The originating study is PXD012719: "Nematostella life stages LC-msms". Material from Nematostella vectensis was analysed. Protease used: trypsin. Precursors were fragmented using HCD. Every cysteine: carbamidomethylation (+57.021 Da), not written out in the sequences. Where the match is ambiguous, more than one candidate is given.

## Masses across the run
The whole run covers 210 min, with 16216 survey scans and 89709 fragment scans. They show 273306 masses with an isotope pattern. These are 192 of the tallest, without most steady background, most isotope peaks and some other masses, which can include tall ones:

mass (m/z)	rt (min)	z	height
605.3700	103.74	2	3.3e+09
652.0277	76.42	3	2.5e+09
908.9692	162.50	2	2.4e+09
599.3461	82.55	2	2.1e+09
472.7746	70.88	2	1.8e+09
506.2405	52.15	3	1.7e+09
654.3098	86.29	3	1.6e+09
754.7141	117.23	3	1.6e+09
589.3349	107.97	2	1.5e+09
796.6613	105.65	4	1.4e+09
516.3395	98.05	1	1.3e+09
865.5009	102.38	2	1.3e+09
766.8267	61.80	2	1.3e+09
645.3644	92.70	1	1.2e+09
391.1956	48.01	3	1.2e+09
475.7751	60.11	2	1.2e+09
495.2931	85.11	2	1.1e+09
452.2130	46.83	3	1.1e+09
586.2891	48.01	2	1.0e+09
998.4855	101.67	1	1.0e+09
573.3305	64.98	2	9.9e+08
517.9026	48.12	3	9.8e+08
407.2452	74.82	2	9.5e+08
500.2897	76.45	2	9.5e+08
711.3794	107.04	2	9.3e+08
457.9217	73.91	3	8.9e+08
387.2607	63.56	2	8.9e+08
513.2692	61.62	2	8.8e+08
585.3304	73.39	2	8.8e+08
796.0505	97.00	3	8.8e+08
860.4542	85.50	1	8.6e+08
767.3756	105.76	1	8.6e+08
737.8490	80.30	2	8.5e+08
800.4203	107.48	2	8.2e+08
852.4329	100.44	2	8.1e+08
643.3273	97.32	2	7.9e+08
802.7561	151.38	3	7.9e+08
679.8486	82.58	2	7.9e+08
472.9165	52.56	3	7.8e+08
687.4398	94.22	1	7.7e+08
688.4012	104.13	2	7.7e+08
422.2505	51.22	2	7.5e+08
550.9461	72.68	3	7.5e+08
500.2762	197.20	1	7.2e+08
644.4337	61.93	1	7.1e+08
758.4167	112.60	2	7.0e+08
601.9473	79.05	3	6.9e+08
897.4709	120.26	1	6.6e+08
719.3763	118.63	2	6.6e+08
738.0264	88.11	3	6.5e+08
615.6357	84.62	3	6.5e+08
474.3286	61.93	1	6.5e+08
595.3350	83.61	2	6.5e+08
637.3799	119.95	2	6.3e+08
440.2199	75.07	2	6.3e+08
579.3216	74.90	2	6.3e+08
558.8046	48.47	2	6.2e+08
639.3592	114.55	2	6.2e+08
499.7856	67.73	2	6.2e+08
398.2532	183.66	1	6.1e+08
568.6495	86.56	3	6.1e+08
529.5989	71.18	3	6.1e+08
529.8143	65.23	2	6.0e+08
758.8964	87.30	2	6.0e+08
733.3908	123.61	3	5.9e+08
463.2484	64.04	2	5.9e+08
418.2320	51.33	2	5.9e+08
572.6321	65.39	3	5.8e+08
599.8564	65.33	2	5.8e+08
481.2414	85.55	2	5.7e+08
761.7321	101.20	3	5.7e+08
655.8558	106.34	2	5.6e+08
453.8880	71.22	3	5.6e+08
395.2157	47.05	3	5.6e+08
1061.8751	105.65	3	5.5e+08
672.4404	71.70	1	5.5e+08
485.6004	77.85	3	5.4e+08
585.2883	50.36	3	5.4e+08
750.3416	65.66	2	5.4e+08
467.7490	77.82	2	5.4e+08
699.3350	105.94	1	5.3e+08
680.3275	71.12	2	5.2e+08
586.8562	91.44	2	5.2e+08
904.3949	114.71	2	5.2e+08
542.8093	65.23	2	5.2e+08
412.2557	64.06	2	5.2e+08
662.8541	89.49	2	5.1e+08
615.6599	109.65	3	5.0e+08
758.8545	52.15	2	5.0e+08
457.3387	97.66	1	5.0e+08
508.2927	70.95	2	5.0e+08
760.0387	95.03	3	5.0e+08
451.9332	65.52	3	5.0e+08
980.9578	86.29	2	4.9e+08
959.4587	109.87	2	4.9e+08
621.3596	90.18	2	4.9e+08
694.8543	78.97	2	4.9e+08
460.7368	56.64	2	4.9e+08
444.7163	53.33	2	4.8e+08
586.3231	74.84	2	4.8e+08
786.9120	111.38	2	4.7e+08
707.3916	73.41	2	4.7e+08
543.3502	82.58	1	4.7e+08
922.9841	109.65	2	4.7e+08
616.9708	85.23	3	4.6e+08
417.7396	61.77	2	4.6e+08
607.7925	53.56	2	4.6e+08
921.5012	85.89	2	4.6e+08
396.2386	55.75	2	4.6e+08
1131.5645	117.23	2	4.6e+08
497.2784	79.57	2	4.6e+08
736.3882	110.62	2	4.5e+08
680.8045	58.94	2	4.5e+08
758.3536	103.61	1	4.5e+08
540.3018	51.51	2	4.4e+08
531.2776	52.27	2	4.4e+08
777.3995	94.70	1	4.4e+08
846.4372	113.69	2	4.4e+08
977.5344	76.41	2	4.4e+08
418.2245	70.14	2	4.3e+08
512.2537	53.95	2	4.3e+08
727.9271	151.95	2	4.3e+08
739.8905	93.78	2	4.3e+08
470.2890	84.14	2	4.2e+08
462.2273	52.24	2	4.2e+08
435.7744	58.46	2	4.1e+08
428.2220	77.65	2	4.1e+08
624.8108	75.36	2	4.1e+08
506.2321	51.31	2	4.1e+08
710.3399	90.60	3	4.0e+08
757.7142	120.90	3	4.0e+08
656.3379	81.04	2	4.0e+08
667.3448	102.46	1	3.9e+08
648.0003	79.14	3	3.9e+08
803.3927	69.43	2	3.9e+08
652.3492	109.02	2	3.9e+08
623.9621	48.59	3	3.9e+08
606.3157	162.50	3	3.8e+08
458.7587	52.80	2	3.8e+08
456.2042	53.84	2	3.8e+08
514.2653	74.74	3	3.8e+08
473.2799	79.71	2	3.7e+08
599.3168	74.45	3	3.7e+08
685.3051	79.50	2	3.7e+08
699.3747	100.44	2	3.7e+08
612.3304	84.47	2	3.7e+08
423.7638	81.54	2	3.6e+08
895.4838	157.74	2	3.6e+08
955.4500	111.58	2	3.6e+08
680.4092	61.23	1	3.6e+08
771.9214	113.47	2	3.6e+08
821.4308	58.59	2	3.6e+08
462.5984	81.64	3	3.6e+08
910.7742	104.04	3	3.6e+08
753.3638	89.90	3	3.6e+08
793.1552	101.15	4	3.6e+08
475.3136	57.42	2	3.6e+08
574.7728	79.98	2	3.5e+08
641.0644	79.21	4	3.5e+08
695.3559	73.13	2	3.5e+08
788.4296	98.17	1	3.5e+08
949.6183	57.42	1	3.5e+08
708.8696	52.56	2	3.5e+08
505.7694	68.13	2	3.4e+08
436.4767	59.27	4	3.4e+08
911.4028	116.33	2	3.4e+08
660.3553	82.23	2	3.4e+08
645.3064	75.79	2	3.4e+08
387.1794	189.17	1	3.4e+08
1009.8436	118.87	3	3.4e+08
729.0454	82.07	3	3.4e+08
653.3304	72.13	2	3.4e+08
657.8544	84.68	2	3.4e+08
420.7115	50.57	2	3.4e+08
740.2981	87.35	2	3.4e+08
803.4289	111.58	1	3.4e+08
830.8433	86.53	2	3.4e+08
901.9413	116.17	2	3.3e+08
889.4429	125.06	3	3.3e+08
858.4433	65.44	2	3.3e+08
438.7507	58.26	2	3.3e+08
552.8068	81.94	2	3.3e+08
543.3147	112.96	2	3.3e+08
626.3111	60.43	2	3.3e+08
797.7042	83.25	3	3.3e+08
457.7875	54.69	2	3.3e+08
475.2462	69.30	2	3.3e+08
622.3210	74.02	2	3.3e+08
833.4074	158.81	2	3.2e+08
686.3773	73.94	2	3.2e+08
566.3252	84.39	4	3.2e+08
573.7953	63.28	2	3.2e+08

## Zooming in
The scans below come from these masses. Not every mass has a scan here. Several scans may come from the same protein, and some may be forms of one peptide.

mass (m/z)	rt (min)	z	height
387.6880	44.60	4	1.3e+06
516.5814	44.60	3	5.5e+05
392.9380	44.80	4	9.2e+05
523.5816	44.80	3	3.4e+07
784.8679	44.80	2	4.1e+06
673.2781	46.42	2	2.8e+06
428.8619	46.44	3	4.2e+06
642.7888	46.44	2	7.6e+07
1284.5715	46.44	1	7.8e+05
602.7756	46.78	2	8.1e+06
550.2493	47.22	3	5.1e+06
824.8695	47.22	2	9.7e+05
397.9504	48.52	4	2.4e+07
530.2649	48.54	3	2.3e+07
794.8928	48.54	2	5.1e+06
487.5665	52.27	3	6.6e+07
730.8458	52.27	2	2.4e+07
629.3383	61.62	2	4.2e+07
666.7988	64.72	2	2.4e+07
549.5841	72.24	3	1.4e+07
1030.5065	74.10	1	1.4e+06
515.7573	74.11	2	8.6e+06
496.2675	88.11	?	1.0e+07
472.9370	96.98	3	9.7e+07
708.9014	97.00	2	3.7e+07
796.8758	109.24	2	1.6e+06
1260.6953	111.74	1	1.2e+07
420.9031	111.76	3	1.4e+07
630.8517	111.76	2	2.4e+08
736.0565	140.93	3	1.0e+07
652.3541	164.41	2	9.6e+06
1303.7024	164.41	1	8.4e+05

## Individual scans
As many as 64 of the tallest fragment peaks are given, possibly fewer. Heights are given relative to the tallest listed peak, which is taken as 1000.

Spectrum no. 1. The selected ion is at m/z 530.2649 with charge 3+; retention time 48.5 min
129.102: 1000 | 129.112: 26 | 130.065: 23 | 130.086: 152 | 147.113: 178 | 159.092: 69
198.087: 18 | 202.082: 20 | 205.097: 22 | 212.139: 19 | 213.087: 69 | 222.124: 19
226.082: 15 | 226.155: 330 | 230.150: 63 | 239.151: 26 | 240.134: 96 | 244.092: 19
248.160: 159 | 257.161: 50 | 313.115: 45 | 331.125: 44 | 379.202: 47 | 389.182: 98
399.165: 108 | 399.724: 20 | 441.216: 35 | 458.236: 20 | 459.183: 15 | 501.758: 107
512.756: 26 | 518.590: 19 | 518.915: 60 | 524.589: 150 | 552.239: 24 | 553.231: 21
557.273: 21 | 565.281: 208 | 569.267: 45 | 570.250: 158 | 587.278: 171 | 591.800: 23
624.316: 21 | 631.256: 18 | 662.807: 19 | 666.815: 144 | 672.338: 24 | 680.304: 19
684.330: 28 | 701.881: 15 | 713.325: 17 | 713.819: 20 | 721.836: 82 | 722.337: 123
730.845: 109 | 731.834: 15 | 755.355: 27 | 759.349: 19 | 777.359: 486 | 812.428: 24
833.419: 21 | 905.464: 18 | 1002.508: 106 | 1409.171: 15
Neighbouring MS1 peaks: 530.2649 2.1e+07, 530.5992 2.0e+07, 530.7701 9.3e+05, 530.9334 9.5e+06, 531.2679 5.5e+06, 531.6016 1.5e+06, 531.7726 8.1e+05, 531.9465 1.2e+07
Ions assigned:
147.113 → y1
248.160 → y2
379.202 → y3
565.281 → y4
680.304 → y5
777.359 → y6
389.182 → y6++
1002.508 → y8
501.758 → y8++
666.815 → y11++
730.845 → y12++
257.161 → b2
458.236 → b4
587.278 → b5
684.330 → b6
812.428 → b7
512.756 → b9++
721.836 → b12++
129.102 → y1-H2O
130.086 → y1-NH3
230.150 → y2-H2O
759.349 → y6-H2O
557.273 → y9-H2O++
722.337 → y12-NH3++
239.151 → b2-H2O
240.134 → b2-NH3
569.267 → b5-H2O
570.250 → b5-NH3
662.807 → b11-NH3++
713.325 → b12-NH3++
524.589 → prec-NH3+++
202.082 → int. SN
213.087 → int. PD
226.082 → int. NE-H2O
226.155 → int. PK
244.092 → int. NE
313.115 → int. SNE-H2O
331.125 → int. SNE
399.165 → int. PDW
459.183 → int. QSNE
624.316 → int. PKPDW
631.256 → int. PDWMT
755.355 → int. PKPDWM
159.092 → imm(W)
Leading candidate: KQSNEPKPDWMTK
Confidence: high, 99%
From: Uncharacterized protein (NEMVEDRAFT_v1g233305, A7SK16)

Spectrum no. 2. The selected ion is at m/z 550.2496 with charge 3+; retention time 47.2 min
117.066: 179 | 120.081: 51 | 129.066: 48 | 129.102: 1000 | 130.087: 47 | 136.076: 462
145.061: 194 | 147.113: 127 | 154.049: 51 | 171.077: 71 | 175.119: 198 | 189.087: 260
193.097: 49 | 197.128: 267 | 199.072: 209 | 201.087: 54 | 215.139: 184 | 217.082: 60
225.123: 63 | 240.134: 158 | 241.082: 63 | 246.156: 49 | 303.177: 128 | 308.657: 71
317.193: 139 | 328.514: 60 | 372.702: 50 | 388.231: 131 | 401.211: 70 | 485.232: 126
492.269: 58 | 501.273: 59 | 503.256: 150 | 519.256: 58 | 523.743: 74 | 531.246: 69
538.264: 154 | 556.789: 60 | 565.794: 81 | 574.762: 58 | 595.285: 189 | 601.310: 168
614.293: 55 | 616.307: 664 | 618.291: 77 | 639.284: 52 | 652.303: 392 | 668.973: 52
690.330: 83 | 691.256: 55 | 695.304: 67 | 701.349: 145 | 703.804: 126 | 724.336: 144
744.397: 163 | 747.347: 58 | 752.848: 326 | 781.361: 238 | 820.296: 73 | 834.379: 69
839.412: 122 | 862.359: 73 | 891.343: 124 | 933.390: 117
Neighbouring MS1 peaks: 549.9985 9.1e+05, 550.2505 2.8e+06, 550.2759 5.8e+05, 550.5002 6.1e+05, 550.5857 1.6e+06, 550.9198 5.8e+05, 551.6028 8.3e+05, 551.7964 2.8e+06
Ions assigned:
175.119 → y1
246.156 → y2
317.193 → y3
388.231 → y4
503.256 → y5
862.359 → y8
933.390 → y9
531.246 → y10++
574.762 → y11++
639.284 → y12++
703.804 → y13++
225.123 → b2-H2O
215.139 → a2
Leading candidate: ELEESKADEDDAAAR
Confidence: high, 99%
From: Uncharacterized protein (NEMVEDRAFT_v1g233305, A7SK16)

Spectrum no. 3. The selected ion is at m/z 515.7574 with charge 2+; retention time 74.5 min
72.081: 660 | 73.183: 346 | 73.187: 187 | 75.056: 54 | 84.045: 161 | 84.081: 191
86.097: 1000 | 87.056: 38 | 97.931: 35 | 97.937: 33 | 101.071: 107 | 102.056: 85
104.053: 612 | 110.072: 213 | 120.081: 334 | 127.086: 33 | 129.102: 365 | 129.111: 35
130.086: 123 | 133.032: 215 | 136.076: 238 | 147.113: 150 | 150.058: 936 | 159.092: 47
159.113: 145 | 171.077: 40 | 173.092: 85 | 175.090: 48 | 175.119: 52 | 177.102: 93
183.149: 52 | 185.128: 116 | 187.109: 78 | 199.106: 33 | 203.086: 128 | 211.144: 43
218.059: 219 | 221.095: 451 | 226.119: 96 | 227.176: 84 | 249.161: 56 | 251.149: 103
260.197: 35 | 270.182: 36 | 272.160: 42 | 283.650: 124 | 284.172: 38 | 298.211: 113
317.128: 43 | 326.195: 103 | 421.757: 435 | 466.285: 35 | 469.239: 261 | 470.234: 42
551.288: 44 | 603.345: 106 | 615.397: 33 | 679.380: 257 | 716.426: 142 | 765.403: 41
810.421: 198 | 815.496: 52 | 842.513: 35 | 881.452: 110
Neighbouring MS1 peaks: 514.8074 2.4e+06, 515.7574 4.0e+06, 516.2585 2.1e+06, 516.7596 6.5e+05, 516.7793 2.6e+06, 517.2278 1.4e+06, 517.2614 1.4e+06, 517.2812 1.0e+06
Ions assigned:
150.058 → y1
221.095 → y2
469.239 → b4
283.650 → b5++
679.380 → b6
810.421 → b7
881.452 → b8
203.086 → y2-H2O
226.119 → b4-H2O++
84.045 → imm(E-H2O)
84.081 → imm(K-NH3)
86.097 → imm(L/I)
87.056 → imm(N)
102.056 → imm(E)
104.053 → imm(M)
Leading candidate: KPENPLMAM
Confidence: high, 98%
From: Uncharacterized protein (NEMVEDRAFT_v1g233305, A7SK16)

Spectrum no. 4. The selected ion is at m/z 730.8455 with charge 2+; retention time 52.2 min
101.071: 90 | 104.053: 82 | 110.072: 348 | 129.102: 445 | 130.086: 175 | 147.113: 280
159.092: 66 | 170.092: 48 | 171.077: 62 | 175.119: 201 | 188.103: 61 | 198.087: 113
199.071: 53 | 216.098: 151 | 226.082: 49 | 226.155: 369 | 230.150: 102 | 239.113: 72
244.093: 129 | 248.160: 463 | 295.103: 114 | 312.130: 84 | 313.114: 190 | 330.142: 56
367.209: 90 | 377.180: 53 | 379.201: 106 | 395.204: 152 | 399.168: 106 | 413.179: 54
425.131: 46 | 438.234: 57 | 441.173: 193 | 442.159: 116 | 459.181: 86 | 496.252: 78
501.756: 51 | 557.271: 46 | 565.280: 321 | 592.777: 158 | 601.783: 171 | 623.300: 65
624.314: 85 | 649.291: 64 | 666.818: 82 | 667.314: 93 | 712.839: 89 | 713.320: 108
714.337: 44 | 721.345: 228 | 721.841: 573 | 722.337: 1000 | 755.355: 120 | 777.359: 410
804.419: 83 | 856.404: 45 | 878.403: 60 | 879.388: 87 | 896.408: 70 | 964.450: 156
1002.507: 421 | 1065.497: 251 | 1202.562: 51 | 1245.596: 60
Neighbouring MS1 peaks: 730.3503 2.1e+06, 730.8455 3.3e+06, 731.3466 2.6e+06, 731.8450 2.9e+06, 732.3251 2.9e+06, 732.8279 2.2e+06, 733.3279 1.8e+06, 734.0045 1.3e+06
Relative to scan 1, this peptide measures about 128.10 Da lighter. The peaks in common include scan 1's y1, y2, y3, y4, y6, y8, y8++ and y11++. Shifted by that mass: that scan's b4 to 330.142 (b3 here), b5 to 459.181 (b4 here).
Ions assigned:
147.113 → y1
248.160 → y2
379.201 → y3
565.280 → y4
777.359 → y6
1002.507 → y8
501.756 → y8++
1245.596 → y10
623.300 → y10++
666.818 → y11++
216.098 → b2
330.142 → b3
459.181 → b4
896.408 → b8
129.102 → y1-H2O
130.086 → y1-NH3
230.150 → y2-H2O
557.271 → y9-H2O++
198.087 → b2-H2O
199.071 → b2-NH3
312.130 → b3-H2O
313.114 → b3-NH3
441.173 → b4-H2O
442.159 → b4-NH3
878.403 → b8-H2O
879.388 → b8-NH3
101.071 → a1
188.103 → a2
721.841 → prec-H2O++
722.337 → prec-NH3++
226.082 → int. NE-H2O
226.155 → int. PK
244.093 → int. NE
399.168 → int. PDW
438.234 → int. PKPD
624.314 → int. PKPDW
755.355 → int. PKPDWM
104.053 → imm(M)
159.092 → imm(W)
667.314 → y11++ isotope
Leading candidate: QSNEPKPDWMTK
Confidence: high, 99%
From: Uncharacterized protein (NEMVEDRAFT_v1g233305, A7SK16)

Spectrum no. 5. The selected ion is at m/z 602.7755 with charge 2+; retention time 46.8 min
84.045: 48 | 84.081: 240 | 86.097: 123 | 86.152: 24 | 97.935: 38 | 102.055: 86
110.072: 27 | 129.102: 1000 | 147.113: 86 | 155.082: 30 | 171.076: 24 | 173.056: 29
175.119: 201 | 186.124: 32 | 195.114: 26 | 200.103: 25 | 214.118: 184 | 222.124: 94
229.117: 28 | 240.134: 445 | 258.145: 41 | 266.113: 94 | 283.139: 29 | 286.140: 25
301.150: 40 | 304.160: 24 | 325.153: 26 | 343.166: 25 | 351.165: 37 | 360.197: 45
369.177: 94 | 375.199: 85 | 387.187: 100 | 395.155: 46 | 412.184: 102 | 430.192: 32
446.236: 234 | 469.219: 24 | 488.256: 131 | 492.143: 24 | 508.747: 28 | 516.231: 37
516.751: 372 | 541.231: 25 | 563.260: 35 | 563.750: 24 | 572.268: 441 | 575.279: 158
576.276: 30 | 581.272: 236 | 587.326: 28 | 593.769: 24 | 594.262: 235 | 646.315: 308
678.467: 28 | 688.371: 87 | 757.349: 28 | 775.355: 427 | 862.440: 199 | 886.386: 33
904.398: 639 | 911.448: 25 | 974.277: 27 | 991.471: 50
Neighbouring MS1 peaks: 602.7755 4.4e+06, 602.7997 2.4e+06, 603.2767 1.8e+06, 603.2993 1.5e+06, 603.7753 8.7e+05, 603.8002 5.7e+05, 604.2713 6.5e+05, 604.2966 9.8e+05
Ions assigned:
175.119 → y1
304.160 → y2
375.199 → y3
446.236 → y4
575.279 → y5
646.315 → y6
775.355 → y7
904.398 → y8
516.751 → y9++
173.056 → b1
301.150 → b2
430.192 → b3
757.349 → y7-H2O
886.386 → y8-H2O
283.139 → b2-H2O
412.184 → b3-H2O
541.231 → b4-H2O
593.769 → prec-H2O++
594.262 → prec-NH3++
369.177 → int. KEE-H2O
387.187 → int. KEE
84.045 → imm(E-H2O)
84.081 → imm(K-NH3)
102.055 → imm(E)
Leading candidate: (+43.01)-EKEEAEAAER
Confidence: fairly high, 85%
From: Uncharacterized protein (NEMVEDRAFT_v1g233305, A7SK16)

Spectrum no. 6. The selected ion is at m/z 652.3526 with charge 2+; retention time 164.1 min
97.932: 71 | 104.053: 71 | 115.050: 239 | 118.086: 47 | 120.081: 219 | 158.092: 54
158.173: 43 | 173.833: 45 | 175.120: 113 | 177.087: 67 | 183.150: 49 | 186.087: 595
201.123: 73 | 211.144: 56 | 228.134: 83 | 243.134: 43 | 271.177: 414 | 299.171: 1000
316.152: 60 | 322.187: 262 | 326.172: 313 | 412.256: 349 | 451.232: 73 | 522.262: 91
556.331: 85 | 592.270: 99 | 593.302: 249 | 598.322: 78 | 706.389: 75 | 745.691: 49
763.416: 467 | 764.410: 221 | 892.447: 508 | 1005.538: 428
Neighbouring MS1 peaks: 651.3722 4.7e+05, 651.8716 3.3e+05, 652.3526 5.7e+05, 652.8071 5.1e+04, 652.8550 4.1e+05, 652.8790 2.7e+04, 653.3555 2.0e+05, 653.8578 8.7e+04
Ions assigned:
175.120 → y1
322.187 → y2
451.232 → y3
522.262 → y4
593.302 → y5
706.389 → y6
763.416 → y7
892.447 → y8
1005.538 → y9
115.050 → b1
186.087 → b2
299.171 → b3
412.256 → b4
598.322 → b6
158.092 → a2
271.177 → a3
243.134 → int. LE
120.081 → imm(F)
Leading candidate: (+43.01)-AAILEGLAAEFR
Confidence: fairly high, 90%
From: Uncharacterized protein (NEMVEDRAFT_v1g233305, A7SK16)

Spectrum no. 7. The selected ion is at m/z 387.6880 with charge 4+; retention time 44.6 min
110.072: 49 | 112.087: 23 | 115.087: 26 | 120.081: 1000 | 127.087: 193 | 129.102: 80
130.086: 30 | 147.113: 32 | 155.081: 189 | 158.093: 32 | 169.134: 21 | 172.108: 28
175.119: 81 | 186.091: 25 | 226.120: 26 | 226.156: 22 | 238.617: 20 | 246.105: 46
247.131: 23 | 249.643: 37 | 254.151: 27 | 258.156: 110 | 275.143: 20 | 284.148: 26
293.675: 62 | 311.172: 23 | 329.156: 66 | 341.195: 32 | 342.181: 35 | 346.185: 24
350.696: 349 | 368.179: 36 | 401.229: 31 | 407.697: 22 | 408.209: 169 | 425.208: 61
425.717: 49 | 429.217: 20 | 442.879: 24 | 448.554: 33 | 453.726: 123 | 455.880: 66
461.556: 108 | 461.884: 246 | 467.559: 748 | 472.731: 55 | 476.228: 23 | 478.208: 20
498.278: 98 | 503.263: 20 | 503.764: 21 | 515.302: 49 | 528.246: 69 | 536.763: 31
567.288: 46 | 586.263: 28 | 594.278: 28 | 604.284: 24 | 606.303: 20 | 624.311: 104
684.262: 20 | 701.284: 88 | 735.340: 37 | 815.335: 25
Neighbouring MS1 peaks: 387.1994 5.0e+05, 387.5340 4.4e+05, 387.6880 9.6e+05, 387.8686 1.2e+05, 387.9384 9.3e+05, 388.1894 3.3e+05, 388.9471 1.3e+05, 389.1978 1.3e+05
Ions assigned:
175.119 → y1
515.302 → y4
258.156 → y4++
293.675 → y5++
350.696 → y6++
408.209 → y7++
472.731 → y8++
536.763 → y9++
594.278 → y10++
448.554 → y11+++
467.559 → y12+++
476.228 → b4
238.617 → b4++
604.284 → b5
158.093 → y1-NH3
401.229 → y3-NH3
498.278 → y4-NH3
249.643 → y4-NH3++
342.181 → y6-NH3++
528.246 → y9-NH3++
329.156 → int. GRD
341.195 → int. PSR
112.087 → imm(R-NH3)
120.081 → imm(F)
Leading candidate: FGRDQEDNAPSRR
Confidence: high, 99%
From: Uncharacterized protein (NEMVEDRAFT_v1g233305, A7SK16)

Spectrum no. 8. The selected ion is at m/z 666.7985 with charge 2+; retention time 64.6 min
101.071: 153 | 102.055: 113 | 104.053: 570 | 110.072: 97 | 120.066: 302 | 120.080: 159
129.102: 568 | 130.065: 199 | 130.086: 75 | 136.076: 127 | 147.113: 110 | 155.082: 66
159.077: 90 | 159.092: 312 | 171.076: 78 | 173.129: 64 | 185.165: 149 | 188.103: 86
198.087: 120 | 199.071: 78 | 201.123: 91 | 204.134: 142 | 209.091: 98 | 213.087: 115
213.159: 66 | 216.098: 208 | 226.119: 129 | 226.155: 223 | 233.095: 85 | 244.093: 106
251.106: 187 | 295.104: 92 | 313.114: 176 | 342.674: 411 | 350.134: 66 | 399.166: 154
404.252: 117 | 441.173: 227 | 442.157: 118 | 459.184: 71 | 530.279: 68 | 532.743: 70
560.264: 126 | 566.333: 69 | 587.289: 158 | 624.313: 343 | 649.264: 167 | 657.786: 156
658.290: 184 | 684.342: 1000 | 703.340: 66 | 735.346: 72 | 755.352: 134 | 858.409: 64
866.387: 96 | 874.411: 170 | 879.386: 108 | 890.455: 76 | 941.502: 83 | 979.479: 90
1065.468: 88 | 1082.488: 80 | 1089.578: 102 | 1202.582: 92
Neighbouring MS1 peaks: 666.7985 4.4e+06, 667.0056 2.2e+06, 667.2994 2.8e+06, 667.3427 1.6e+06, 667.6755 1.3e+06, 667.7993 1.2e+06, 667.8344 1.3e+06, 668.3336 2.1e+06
Relative to scan 4, the neutral mass is about 128.09 Da lighter. Shared peaks include that scan's b2 and b4. Moved by the same mass: that scan's y2 to 120.066 (y1 here), y3 to 251.106 (y2 here), y6 to 649.264 (y5 here), y8 to 874.411 (y7 here).
Ions assigned:
120.066 → y1
251.106 → y2
649.264 → y5
874.411 → y7
216.098 → b2
459.184 → b4
342.674 → b6++
1082.488 → b9
102.055 → y1-H2O
233.095 → y2-H2O
198.087 → b2-H2O
199.071 → b2-NH3
313.114 → b3-NH3
441.173 → b4-H2O
442.157 → b4-NH3
879.386 → b8-NH3
1065.468 → b9-NH3
532.743 → b9-H2O++
101.071 → a1
188.103 → a2
657.786 → prec-H2O++
658.290 → prec-NH3++
213.087 → int. PD
226.155 → int. PK
244.093 → int. NE
399.166 → int. PDW
624.313 → int. PKPDW
755.352 → int. PKPDWM
104.053 → imm(M)
159.092 → imm(W)
Leading candidate: QSNEPKPDWMT
Confidence: high, 99%
From: Uncharacterized protein (NEMVEDRAFT_v1g233305, A7SK16)

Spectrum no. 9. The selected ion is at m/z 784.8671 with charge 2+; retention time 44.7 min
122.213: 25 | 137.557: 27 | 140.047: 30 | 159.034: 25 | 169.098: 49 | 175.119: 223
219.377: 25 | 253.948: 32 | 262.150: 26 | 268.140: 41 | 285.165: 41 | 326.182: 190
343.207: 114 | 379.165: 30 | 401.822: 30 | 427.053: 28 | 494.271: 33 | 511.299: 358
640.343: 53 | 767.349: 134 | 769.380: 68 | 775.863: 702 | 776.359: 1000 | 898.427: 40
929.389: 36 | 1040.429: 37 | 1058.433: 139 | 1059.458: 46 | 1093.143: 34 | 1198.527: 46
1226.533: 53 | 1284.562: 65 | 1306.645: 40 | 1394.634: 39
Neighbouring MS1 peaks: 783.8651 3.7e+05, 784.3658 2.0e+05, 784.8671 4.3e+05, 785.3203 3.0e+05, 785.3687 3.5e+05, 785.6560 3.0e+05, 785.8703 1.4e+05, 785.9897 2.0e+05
Ions assigned:
175.119 → y1
343.207 → y3
511.299 → y5
640.343 → y6
769.380 → y7
898.427 → y8
1284.562 → y11
285.165 → b2
929.389 → b7
1058.433 → b8
1226.533 → b10
1394.634 → b12
326.182 → y3-NH3
494.271 → y5-NH3
268.140 → b2-NH3
1040.429 → b8-H2O
1198.527 → a10
775.863 → prec-H2O++
776.359 → prec-NH3++
169.098 → int. PA
Leading candidate: QREQEEEEPAPAR
Confidence: high, 99%
From: Uncharacterized protein (NEMVEDRAFT_v1g233305, A7SK16)

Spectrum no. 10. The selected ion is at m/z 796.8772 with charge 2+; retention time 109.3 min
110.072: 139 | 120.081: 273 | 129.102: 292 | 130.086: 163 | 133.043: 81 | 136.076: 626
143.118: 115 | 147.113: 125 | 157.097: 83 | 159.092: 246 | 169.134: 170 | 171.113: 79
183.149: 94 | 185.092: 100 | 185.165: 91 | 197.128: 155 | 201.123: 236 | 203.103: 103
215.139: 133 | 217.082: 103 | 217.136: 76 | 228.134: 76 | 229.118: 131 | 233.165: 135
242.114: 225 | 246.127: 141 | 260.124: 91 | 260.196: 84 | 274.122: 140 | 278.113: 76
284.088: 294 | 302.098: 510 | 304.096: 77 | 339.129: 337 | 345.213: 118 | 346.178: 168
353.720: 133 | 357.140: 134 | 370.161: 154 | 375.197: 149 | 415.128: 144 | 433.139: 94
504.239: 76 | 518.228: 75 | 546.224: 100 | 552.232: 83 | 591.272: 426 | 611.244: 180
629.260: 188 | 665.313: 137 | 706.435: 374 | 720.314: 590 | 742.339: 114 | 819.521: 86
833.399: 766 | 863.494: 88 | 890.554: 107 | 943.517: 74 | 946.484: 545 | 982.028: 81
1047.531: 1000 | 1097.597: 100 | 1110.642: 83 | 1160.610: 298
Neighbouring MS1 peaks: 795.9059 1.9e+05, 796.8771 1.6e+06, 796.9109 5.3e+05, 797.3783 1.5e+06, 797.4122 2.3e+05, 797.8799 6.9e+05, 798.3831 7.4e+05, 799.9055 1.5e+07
Ions assigned:
375.197 → y3
504.239 → y4
591.272 → y5
720.314 → y6
833.399 → y7
946.484 → y8
1047.531 → y9
1160.610 → y10
302.098 → b3
433.139 → b4
546.224 → b5
284.088 → b3-H2O
415.128 → b4-H2O
629.260 → b6-H2O
742.339 → b7-H2O
518.228 → a5
197.128 → int. LT-H2O
215.139 → int. LT
217.082 → int. ES
304.096 → int. GDM
346.178 → int. MLT
Leading candidate: EGDMLTLLESEREA
Confidence: high, 99%
From: Small ribosomal subunit protein eS28 (NEMVEDRAFT_v1g149719, A7T856)

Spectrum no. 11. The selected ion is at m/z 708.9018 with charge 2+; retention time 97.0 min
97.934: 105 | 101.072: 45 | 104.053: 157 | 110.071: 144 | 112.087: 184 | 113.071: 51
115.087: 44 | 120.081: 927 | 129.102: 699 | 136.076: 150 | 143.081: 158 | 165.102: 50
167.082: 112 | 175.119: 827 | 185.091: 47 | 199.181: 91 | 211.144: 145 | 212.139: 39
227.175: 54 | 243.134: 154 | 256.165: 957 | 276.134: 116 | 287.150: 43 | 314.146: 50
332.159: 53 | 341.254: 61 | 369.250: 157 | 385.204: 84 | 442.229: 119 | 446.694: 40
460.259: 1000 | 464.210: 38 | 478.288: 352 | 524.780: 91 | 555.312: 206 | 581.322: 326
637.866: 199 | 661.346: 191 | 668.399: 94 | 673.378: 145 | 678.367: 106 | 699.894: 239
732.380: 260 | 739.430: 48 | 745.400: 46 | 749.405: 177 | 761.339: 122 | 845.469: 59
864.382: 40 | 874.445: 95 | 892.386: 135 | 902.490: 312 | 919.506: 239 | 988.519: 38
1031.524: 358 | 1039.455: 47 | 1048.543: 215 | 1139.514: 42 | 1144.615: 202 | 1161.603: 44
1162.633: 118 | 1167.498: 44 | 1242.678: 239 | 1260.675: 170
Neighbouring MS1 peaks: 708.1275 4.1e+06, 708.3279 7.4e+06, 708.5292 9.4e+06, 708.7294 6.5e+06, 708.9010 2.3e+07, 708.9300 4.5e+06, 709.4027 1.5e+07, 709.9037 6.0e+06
Ions assigned:
175.119 → y1
478.288 → y3
678.367 → y5
749.405 → y6
919.506 → y8
460.259 → y8++
1048.543 → y9
524.780 → y9++
581.322 → y10++
637.866 → y11++
673.378 → y12++
143.081 → b2
256.165 → b3
369.250 → b4
555.312 → b6
668.399 → b7
739.430 → b8
1242.678 → b12
661.346 → y5-NH3
732.380 → y6-NH3
845.469 → y7-NH3
902.490 → y8-NH3
1031.524 → y9-NH3
1144.615 → y10-NH3
115.087 → a2
341.254 → a4
699.894 → prec-H2O++
199.181 → int. IL-CO
227.175 → int. IL
243.134 → int. LE
112.087 → imm(R-NH3)
120.081 → imm(F)
Leading candidate: AAILEGLAAEFRR
Confidence: high, 99%
From: Uncharacterized protein (NEMVEDRAFT_v1g233305, A7SK16)

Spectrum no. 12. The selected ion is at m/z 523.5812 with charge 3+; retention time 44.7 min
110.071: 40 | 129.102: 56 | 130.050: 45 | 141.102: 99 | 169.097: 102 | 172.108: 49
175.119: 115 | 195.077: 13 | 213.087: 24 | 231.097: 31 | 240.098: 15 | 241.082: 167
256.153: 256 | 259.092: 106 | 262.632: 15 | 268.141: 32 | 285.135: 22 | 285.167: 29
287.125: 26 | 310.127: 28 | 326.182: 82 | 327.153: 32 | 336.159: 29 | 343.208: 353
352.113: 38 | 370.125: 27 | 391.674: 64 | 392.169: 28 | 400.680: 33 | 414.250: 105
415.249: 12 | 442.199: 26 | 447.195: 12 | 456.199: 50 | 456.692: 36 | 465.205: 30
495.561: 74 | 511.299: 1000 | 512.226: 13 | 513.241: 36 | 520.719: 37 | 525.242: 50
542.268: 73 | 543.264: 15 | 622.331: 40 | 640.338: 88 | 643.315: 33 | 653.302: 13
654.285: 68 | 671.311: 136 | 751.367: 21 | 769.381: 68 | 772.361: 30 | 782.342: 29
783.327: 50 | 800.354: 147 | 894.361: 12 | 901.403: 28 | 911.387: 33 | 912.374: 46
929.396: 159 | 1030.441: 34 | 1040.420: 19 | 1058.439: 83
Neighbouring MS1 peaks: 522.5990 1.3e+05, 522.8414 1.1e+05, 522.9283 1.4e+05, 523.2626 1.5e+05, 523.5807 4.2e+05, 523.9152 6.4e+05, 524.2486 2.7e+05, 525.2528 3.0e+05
The same neutral mass as scan 9, in a different charge state and at about the same time. The peaks in common include scan 9's b2, b7, b8, y1, y3, y5, y6 and y7.
Ions assigned:
175.119 → y1
343.208 → y3
172.108 → y3++
414.250 → y4
511.299 → y5
256.153 → y5++
640.338 → y6
769.381 → y7
285.167 → b2
542.268 → b4
671.311 → b5
336.159 → b5++
800.354 → b6
400.680 → b6++
929.396 → b7
465.205 → b7++
1058.439 → b8
326.182 → y3-NH3
622.331 → y6-H2O
751.367 → y7-H2O
268.141 → b2-NH3
525.242 → b4-NH3
262.632 → b4-H2O++
653.302 → b5-H2O
654.285 → b5-NH3
327.153 → b5-H2O++
782.342 → b6-H2O
783.327 → b6-NH3
391.674 → b6-H2O++
392.169 → b6-NH3++
911.387 → b7-H2O
912.374 → b7-NH3
456.199 → b7-H2O++
456.692 → b7-NH3++
1040.420 → b8-H2O
520.719 → b8-H2O++
643.315 → a5
772.361 → a6
901.403 → a7
1030.441 → a8
141.102 → int. PA-CO
169.097 → int. PA
231.097 → int. EE-CO
241.082 → int. EE-H2O
259.092 → int. EE
Leading candidate: QREQEEEEPAPAR
Confidence: high, 99%
From: Uncharacterized protein (NEMVEDRAFT_v1g233305, A7SK16)

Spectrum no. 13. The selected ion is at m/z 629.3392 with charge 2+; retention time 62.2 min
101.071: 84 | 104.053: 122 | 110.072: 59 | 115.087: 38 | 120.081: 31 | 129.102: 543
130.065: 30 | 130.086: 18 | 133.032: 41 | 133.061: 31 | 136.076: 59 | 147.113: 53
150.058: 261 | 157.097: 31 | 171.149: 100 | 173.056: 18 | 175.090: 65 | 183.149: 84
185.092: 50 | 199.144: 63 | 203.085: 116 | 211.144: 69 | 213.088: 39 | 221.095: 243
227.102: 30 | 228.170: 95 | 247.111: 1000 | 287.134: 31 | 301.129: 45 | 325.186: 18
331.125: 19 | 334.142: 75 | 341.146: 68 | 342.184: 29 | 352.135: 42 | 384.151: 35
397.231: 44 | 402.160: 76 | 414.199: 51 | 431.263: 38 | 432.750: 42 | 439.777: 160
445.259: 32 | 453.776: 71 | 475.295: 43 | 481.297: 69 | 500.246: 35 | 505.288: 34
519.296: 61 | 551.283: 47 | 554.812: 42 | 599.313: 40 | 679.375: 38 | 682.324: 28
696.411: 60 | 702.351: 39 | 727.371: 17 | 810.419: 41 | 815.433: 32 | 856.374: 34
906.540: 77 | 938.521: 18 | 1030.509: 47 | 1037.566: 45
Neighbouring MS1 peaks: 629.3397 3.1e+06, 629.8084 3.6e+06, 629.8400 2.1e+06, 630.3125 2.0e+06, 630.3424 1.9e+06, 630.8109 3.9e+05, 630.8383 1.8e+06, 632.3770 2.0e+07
Relative to scan 3, this peptide measures about 227.16 Da heavier. Recurring here: scan 3's y1 and y2. Moved by the same mass, divided by the ion's charge: scan 3's b5++ to 397.231 (b7++ here), b6 to 906.540 (b8 here).
Ions assigned:
150.058 → y1
221.095 → y2
352.135 → y3
1030.509 → y9
228.170 → b2
397.231 → b7++
906.540 → b8
453.776 → b8++
519.296 → b9++
554.812 → b10++
203.085 → y2-H2O
211.144 → b2-NH3
679.375 → b6-NH3
445.259 → b8-NH3++
325.186 → int. NPL
341.146 → int. PEN
342.184 → int. PLM
551.283 → int. PENPL
682.324 → int. PENPLM
104.053 → imm(M)
Leading candidate: VKKPENPLMAM
Confidence: high, 99%
From: Uncharacterized protein (NEMVEDRAFT_v1g233305, A7SK16)

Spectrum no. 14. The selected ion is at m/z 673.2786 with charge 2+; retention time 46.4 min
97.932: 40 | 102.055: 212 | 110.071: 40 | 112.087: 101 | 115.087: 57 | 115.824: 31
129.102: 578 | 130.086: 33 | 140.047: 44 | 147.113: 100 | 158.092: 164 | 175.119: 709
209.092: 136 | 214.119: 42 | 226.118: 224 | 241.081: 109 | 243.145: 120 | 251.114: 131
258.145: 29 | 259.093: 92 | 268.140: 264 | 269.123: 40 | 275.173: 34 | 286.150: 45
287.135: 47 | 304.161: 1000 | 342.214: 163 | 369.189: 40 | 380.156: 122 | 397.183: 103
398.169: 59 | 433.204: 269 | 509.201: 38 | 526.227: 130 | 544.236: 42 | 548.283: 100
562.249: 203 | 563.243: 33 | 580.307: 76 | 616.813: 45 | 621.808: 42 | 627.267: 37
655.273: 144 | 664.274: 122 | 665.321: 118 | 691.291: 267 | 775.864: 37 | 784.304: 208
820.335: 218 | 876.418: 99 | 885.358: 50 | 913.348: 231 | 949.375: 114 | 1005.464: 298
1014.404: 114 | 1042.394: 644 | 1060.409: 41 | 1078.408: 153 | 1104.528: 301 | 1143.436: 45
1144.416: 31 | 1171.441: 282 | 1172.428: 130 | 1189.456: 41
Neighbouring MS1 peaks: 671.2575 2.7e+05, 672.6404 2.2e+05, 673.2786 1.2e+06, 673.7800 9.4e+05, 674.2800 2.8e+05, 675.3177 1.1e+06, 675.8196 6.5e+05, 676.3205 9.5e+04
Ions assigned:
175.119 → y1
304.161 → y2
433.204 → y3
562.249 → y4
691.291 → y5
820.335 → y6
949.375 → y7
1078.408 → y8
268.140 → b2
397.183 → b3
526.227 → b4
655.273 → b5
784.304 → b6
913.348 → b7
1042.394 → b8
1171.441 → b9
158.092 → y1-NH3
286.150 → y2-H2O
287.135 → y2-NH3
544.236 → y4-H2O
1060.409 → y8-H2O
251.114 → b2-NH3
380.156 → b3-NH3
509.201 → b4-NH3
369.189 → a3
885.358 → a7
1014.404 → a8
1143.436 → a9
664.274 → prec-H2O++
241.081 → int. EE-H2O
259.093 → int. EE
102.055 → imm(E)
112.087 → imm(R-NH3)
Leading candidate: (-17.03)-QREEEEEEER
Confidence: high, 99%
From: Uncharacterized protein (NEMVEDRAFT_v1g233305, A7SK16)

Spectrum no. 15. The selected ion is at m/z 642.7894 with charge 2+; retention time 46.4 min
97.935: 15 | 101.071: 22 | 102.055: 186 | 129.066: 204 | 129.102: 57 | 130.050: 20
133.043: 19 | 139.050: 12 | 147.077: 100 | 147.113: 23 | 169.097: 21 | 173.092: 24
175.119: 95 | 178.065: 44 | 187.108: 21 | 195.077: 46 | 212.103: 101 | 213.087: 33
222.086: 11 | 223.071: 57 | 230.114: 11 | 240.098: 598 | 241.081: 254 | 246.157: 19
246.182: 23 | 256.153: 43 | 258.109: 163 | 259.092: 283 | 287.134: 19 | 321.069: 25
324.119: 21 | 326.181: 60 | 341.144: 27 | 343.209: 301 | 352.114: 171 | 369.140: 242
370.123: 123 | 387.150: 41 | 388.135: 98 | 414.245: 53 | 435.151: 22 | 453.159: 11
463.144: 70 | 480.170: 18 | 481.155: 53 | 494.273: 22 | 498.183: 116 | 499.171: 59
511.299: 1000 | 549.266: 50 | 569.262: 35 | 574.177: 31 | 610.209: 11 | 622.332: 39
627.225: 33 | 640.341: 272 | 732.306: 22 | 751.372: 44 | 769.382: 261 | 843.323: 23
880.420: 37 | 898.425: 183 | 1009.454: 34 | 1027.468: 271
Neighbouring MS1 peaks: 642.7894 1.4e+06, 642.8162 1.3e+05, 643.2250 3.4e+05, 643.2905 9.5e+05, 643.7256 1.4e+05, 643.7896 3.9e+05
Against scan 9, this peptide measures about 284.16 Da lighter. Recurring here: that scan's y1, y3, y5, y6, y7 and y8.
Ions assigned:
175.119 → y1
246.157 → y2
343.209 → y3
414.245 → y4
511.299 → y5
256.153 → y5++
640.341 → y6
769.382 → y7
898.425 → y8
1027.468 → y9
258.109 → b2
387.150 → b3
326.181 → y3-NH3
494.273 → y5-NH3
622.332 → y6-H2O
751.372 → y7-H2O
880.420 → y8-H2O
1009.454 → y9-H2O
569.262 → y10-H2O++
240.098 → b2-H2O
241.081 → b2-NH3
369.140 → b3-H2O
370.123 → b3-NH3
498.183 → b4-H2O
499.171 → b4-NH3
627.225 → b5-H2O
102.055 → a1
230.114 → a2
169.097 → int. PA
259.092 → int. EE
388.135 → int. EEE
101.071 → imm(Q)
Leading candidate: EQEEEEPAPAR
Confidence: high, 99%
From: Uncharacterized protein (NEMVEDRAFT_v1g233305, A7SK16)

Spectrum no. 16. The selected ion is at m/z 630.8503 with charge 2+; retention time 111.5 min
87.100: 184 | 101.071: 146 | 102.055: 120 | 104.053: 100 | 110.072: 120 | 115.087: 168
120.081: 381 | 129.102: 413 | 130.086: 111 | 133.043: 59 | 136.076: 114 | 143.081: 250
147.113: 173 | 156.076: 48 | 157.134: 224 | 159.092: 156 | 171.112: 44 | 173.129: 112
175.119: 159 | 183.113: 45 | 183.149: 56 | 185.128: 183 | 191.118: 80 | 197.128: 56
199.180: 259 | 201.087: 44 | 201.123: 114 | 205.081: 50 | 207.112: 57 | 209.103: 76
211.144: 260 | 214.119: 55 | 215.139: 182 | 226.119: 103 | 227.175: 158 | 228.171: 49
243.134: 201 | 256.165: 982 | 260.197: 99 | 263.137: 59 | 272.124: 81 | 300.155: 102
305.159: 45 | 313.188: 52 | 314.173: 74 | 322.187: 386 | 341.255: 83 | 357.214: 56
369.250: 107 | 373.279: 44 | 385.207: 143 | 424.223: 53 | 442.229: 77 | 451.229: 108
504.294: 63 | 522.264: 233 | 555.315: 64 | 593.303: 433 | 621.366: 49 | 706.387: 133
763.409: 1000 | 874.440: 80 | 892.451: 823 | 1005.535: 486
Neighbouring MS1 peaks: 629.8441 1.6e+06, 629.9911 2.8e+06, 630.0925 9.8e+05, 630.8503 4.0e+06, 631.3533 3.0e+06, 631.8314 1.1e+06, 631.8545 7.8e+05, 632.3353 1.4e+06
Compared with scan 6, this peptide measures about 43.00 Da lighter. Recurring here: that scan's y2, y3, y4, y5, y6, y7, y8 and y9. Moved by the same mass: that scan's b2 to 143.081, b3 to 256.165, b4 to 369.250, b6 to 555.315.
Ions assigned:
175.119 → y1
322.187 → y2
451.229 → y3
522.264 → y4
593.303 → y5
706.387 → y6
763.409 → y7
892.451 → y8
1005.535 → y9
143.081 → b2
256.165 → b3
369.250 → b4
555.315 → b6
305.159 → y2-NH3
874.440 → y8-H2O
115.087 → a2
228.171 → a3
341.255 → a4
157.134 → int. AI-CO
171.112 → int. GL
185.128 → int. AI
199.180 → int. IL-CO
201.087 → int. AE
215.139 → int. LE-CO
227.175 → int. IL
243.134 → int. LE
272.124 → int. AAE
300.155 → int. LEG
313.188 → int. GLAA
385.207 → int. LAAE
102.055 → imm(E)
120.081 → imm(F)
Leading candidate: AAILEGLAAEFR
Confidence: high, 99%
From: Uncharacterized protein (NEMVEDRAFT_v1g233305, A7SK16)

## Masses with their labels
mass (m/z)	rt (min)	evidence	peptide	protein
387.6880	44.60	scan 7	FGRDQEDNAPSRR	Uncharacterized protein (A7SK16)
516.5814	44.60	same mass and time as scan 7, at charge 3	FGRDQEDNAPSRR	Uncharacterized protein (A7SK16)
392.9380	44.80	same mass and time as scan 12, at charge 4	QREQEEEEPAPAR	Uncharacterized protein (A7SK16)
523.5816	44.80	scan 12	QREQEEEEPAPAR	Uncharacterized protein (A7SK16)
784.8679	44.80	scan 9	QREQEEEEPAPAR	Uncharacterized protein (A7SK16)
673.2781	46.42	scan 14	(-17.03)-QREEEEEEER	Uncharacterized protein (A7SK16)
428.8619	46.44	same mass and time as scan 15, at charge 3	EQEEEEPAPAR	Uncharacterized protein (A7SK16)
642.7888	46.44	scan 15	EQEEEEPAPAR	Uncharacterized protein (A7SK16)
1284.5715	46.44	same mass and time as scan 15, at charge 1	EQEEEEPAPAR	Uncharacterized protein (A7SK16)
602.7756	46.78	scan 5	(+43.01)-EKEEAEAAER	Uncharacterized protein (A7SK16)
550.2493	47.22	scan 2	ELEESKADEDDAAAR	Uncharacterized protein (A7SK16)
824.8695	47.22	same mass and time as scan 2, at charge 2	ELEESKADEDDAAAR	Uncharacterized protein (A7SK16)
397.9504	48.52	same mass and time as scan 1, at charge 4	KQSNEPKPDWMTK	Uncharacterized protein (A7SK16)
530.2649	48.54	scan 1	KQSNEPKPDWMTK	Uncharacterized protein (A7SK16)
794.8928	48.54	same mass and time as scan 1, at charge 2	KQSNEPKPDWMTK	Uncharacterized protein (A7SK16)
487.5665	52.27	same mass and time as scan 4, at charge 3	QSNEPKPDWMTK	Uncharacterized protein (A7SK16)
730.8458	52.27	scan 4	QSNEPKPDWMTK	Uncharacterized protein (A7SK16)
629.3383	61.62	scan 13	VKKPENPLMAM	Uncharacterized protein (A7SK16)
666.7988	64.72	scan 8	QSNEPKPDWMT	Uncharacterized protein (A7SK16)
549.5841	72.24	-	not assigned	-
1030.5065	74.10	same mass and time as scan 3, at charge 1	KPENPLMAM	Uncharacterized protein (A7SK16)
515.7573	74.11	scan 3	KPENPLMAM	Uncharacterized protein (A7SK16)
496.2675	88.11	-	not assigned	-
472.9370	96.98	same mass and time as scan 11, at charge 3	AAILEGLAAEFRR	Uncharacterized protein (A7SK16)
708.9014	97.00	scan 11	AAILEGLAAEFRR	Uncharacterized protein (A7SK16)
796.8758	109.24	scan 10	EGDMLTLLESEREA	Small ribosomal subunit protein eS28 (A7T856)
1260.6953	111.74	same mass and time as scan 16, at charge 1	AAILEGLAAEFR	Uncharacterized protein (A7SK16)
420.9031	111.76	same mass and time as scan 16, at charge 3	AAILEGLAAEFR	Uncharacterized protein (A7SK16)
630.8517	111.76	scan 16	AAILEGLAAEFR	Uncharacterized protein (A7SK16)
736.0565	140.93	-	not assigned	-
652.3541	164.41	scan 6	(+43.01)-AAILEGLAAEFR	Uncharacterized protein (A7SK16)
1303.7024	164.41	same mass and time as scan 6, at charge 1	(+43.01)-AAILEGLAAEFR	Uncharacterized protein (A7SK16)

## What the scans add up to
- Scans 1, 2, 3, 4, 5, 6, 7, 8, 9, 11, 12, 13, 14, 15 and 16: 13 peptides of Uncharacterized protein (NEMVEDRAFT_v1g233305, A7SK16). These scans cover residues 4-18, 32-44, 86-95, 114-123, 161-173, 209-221 and 348-371 of its 446 residues.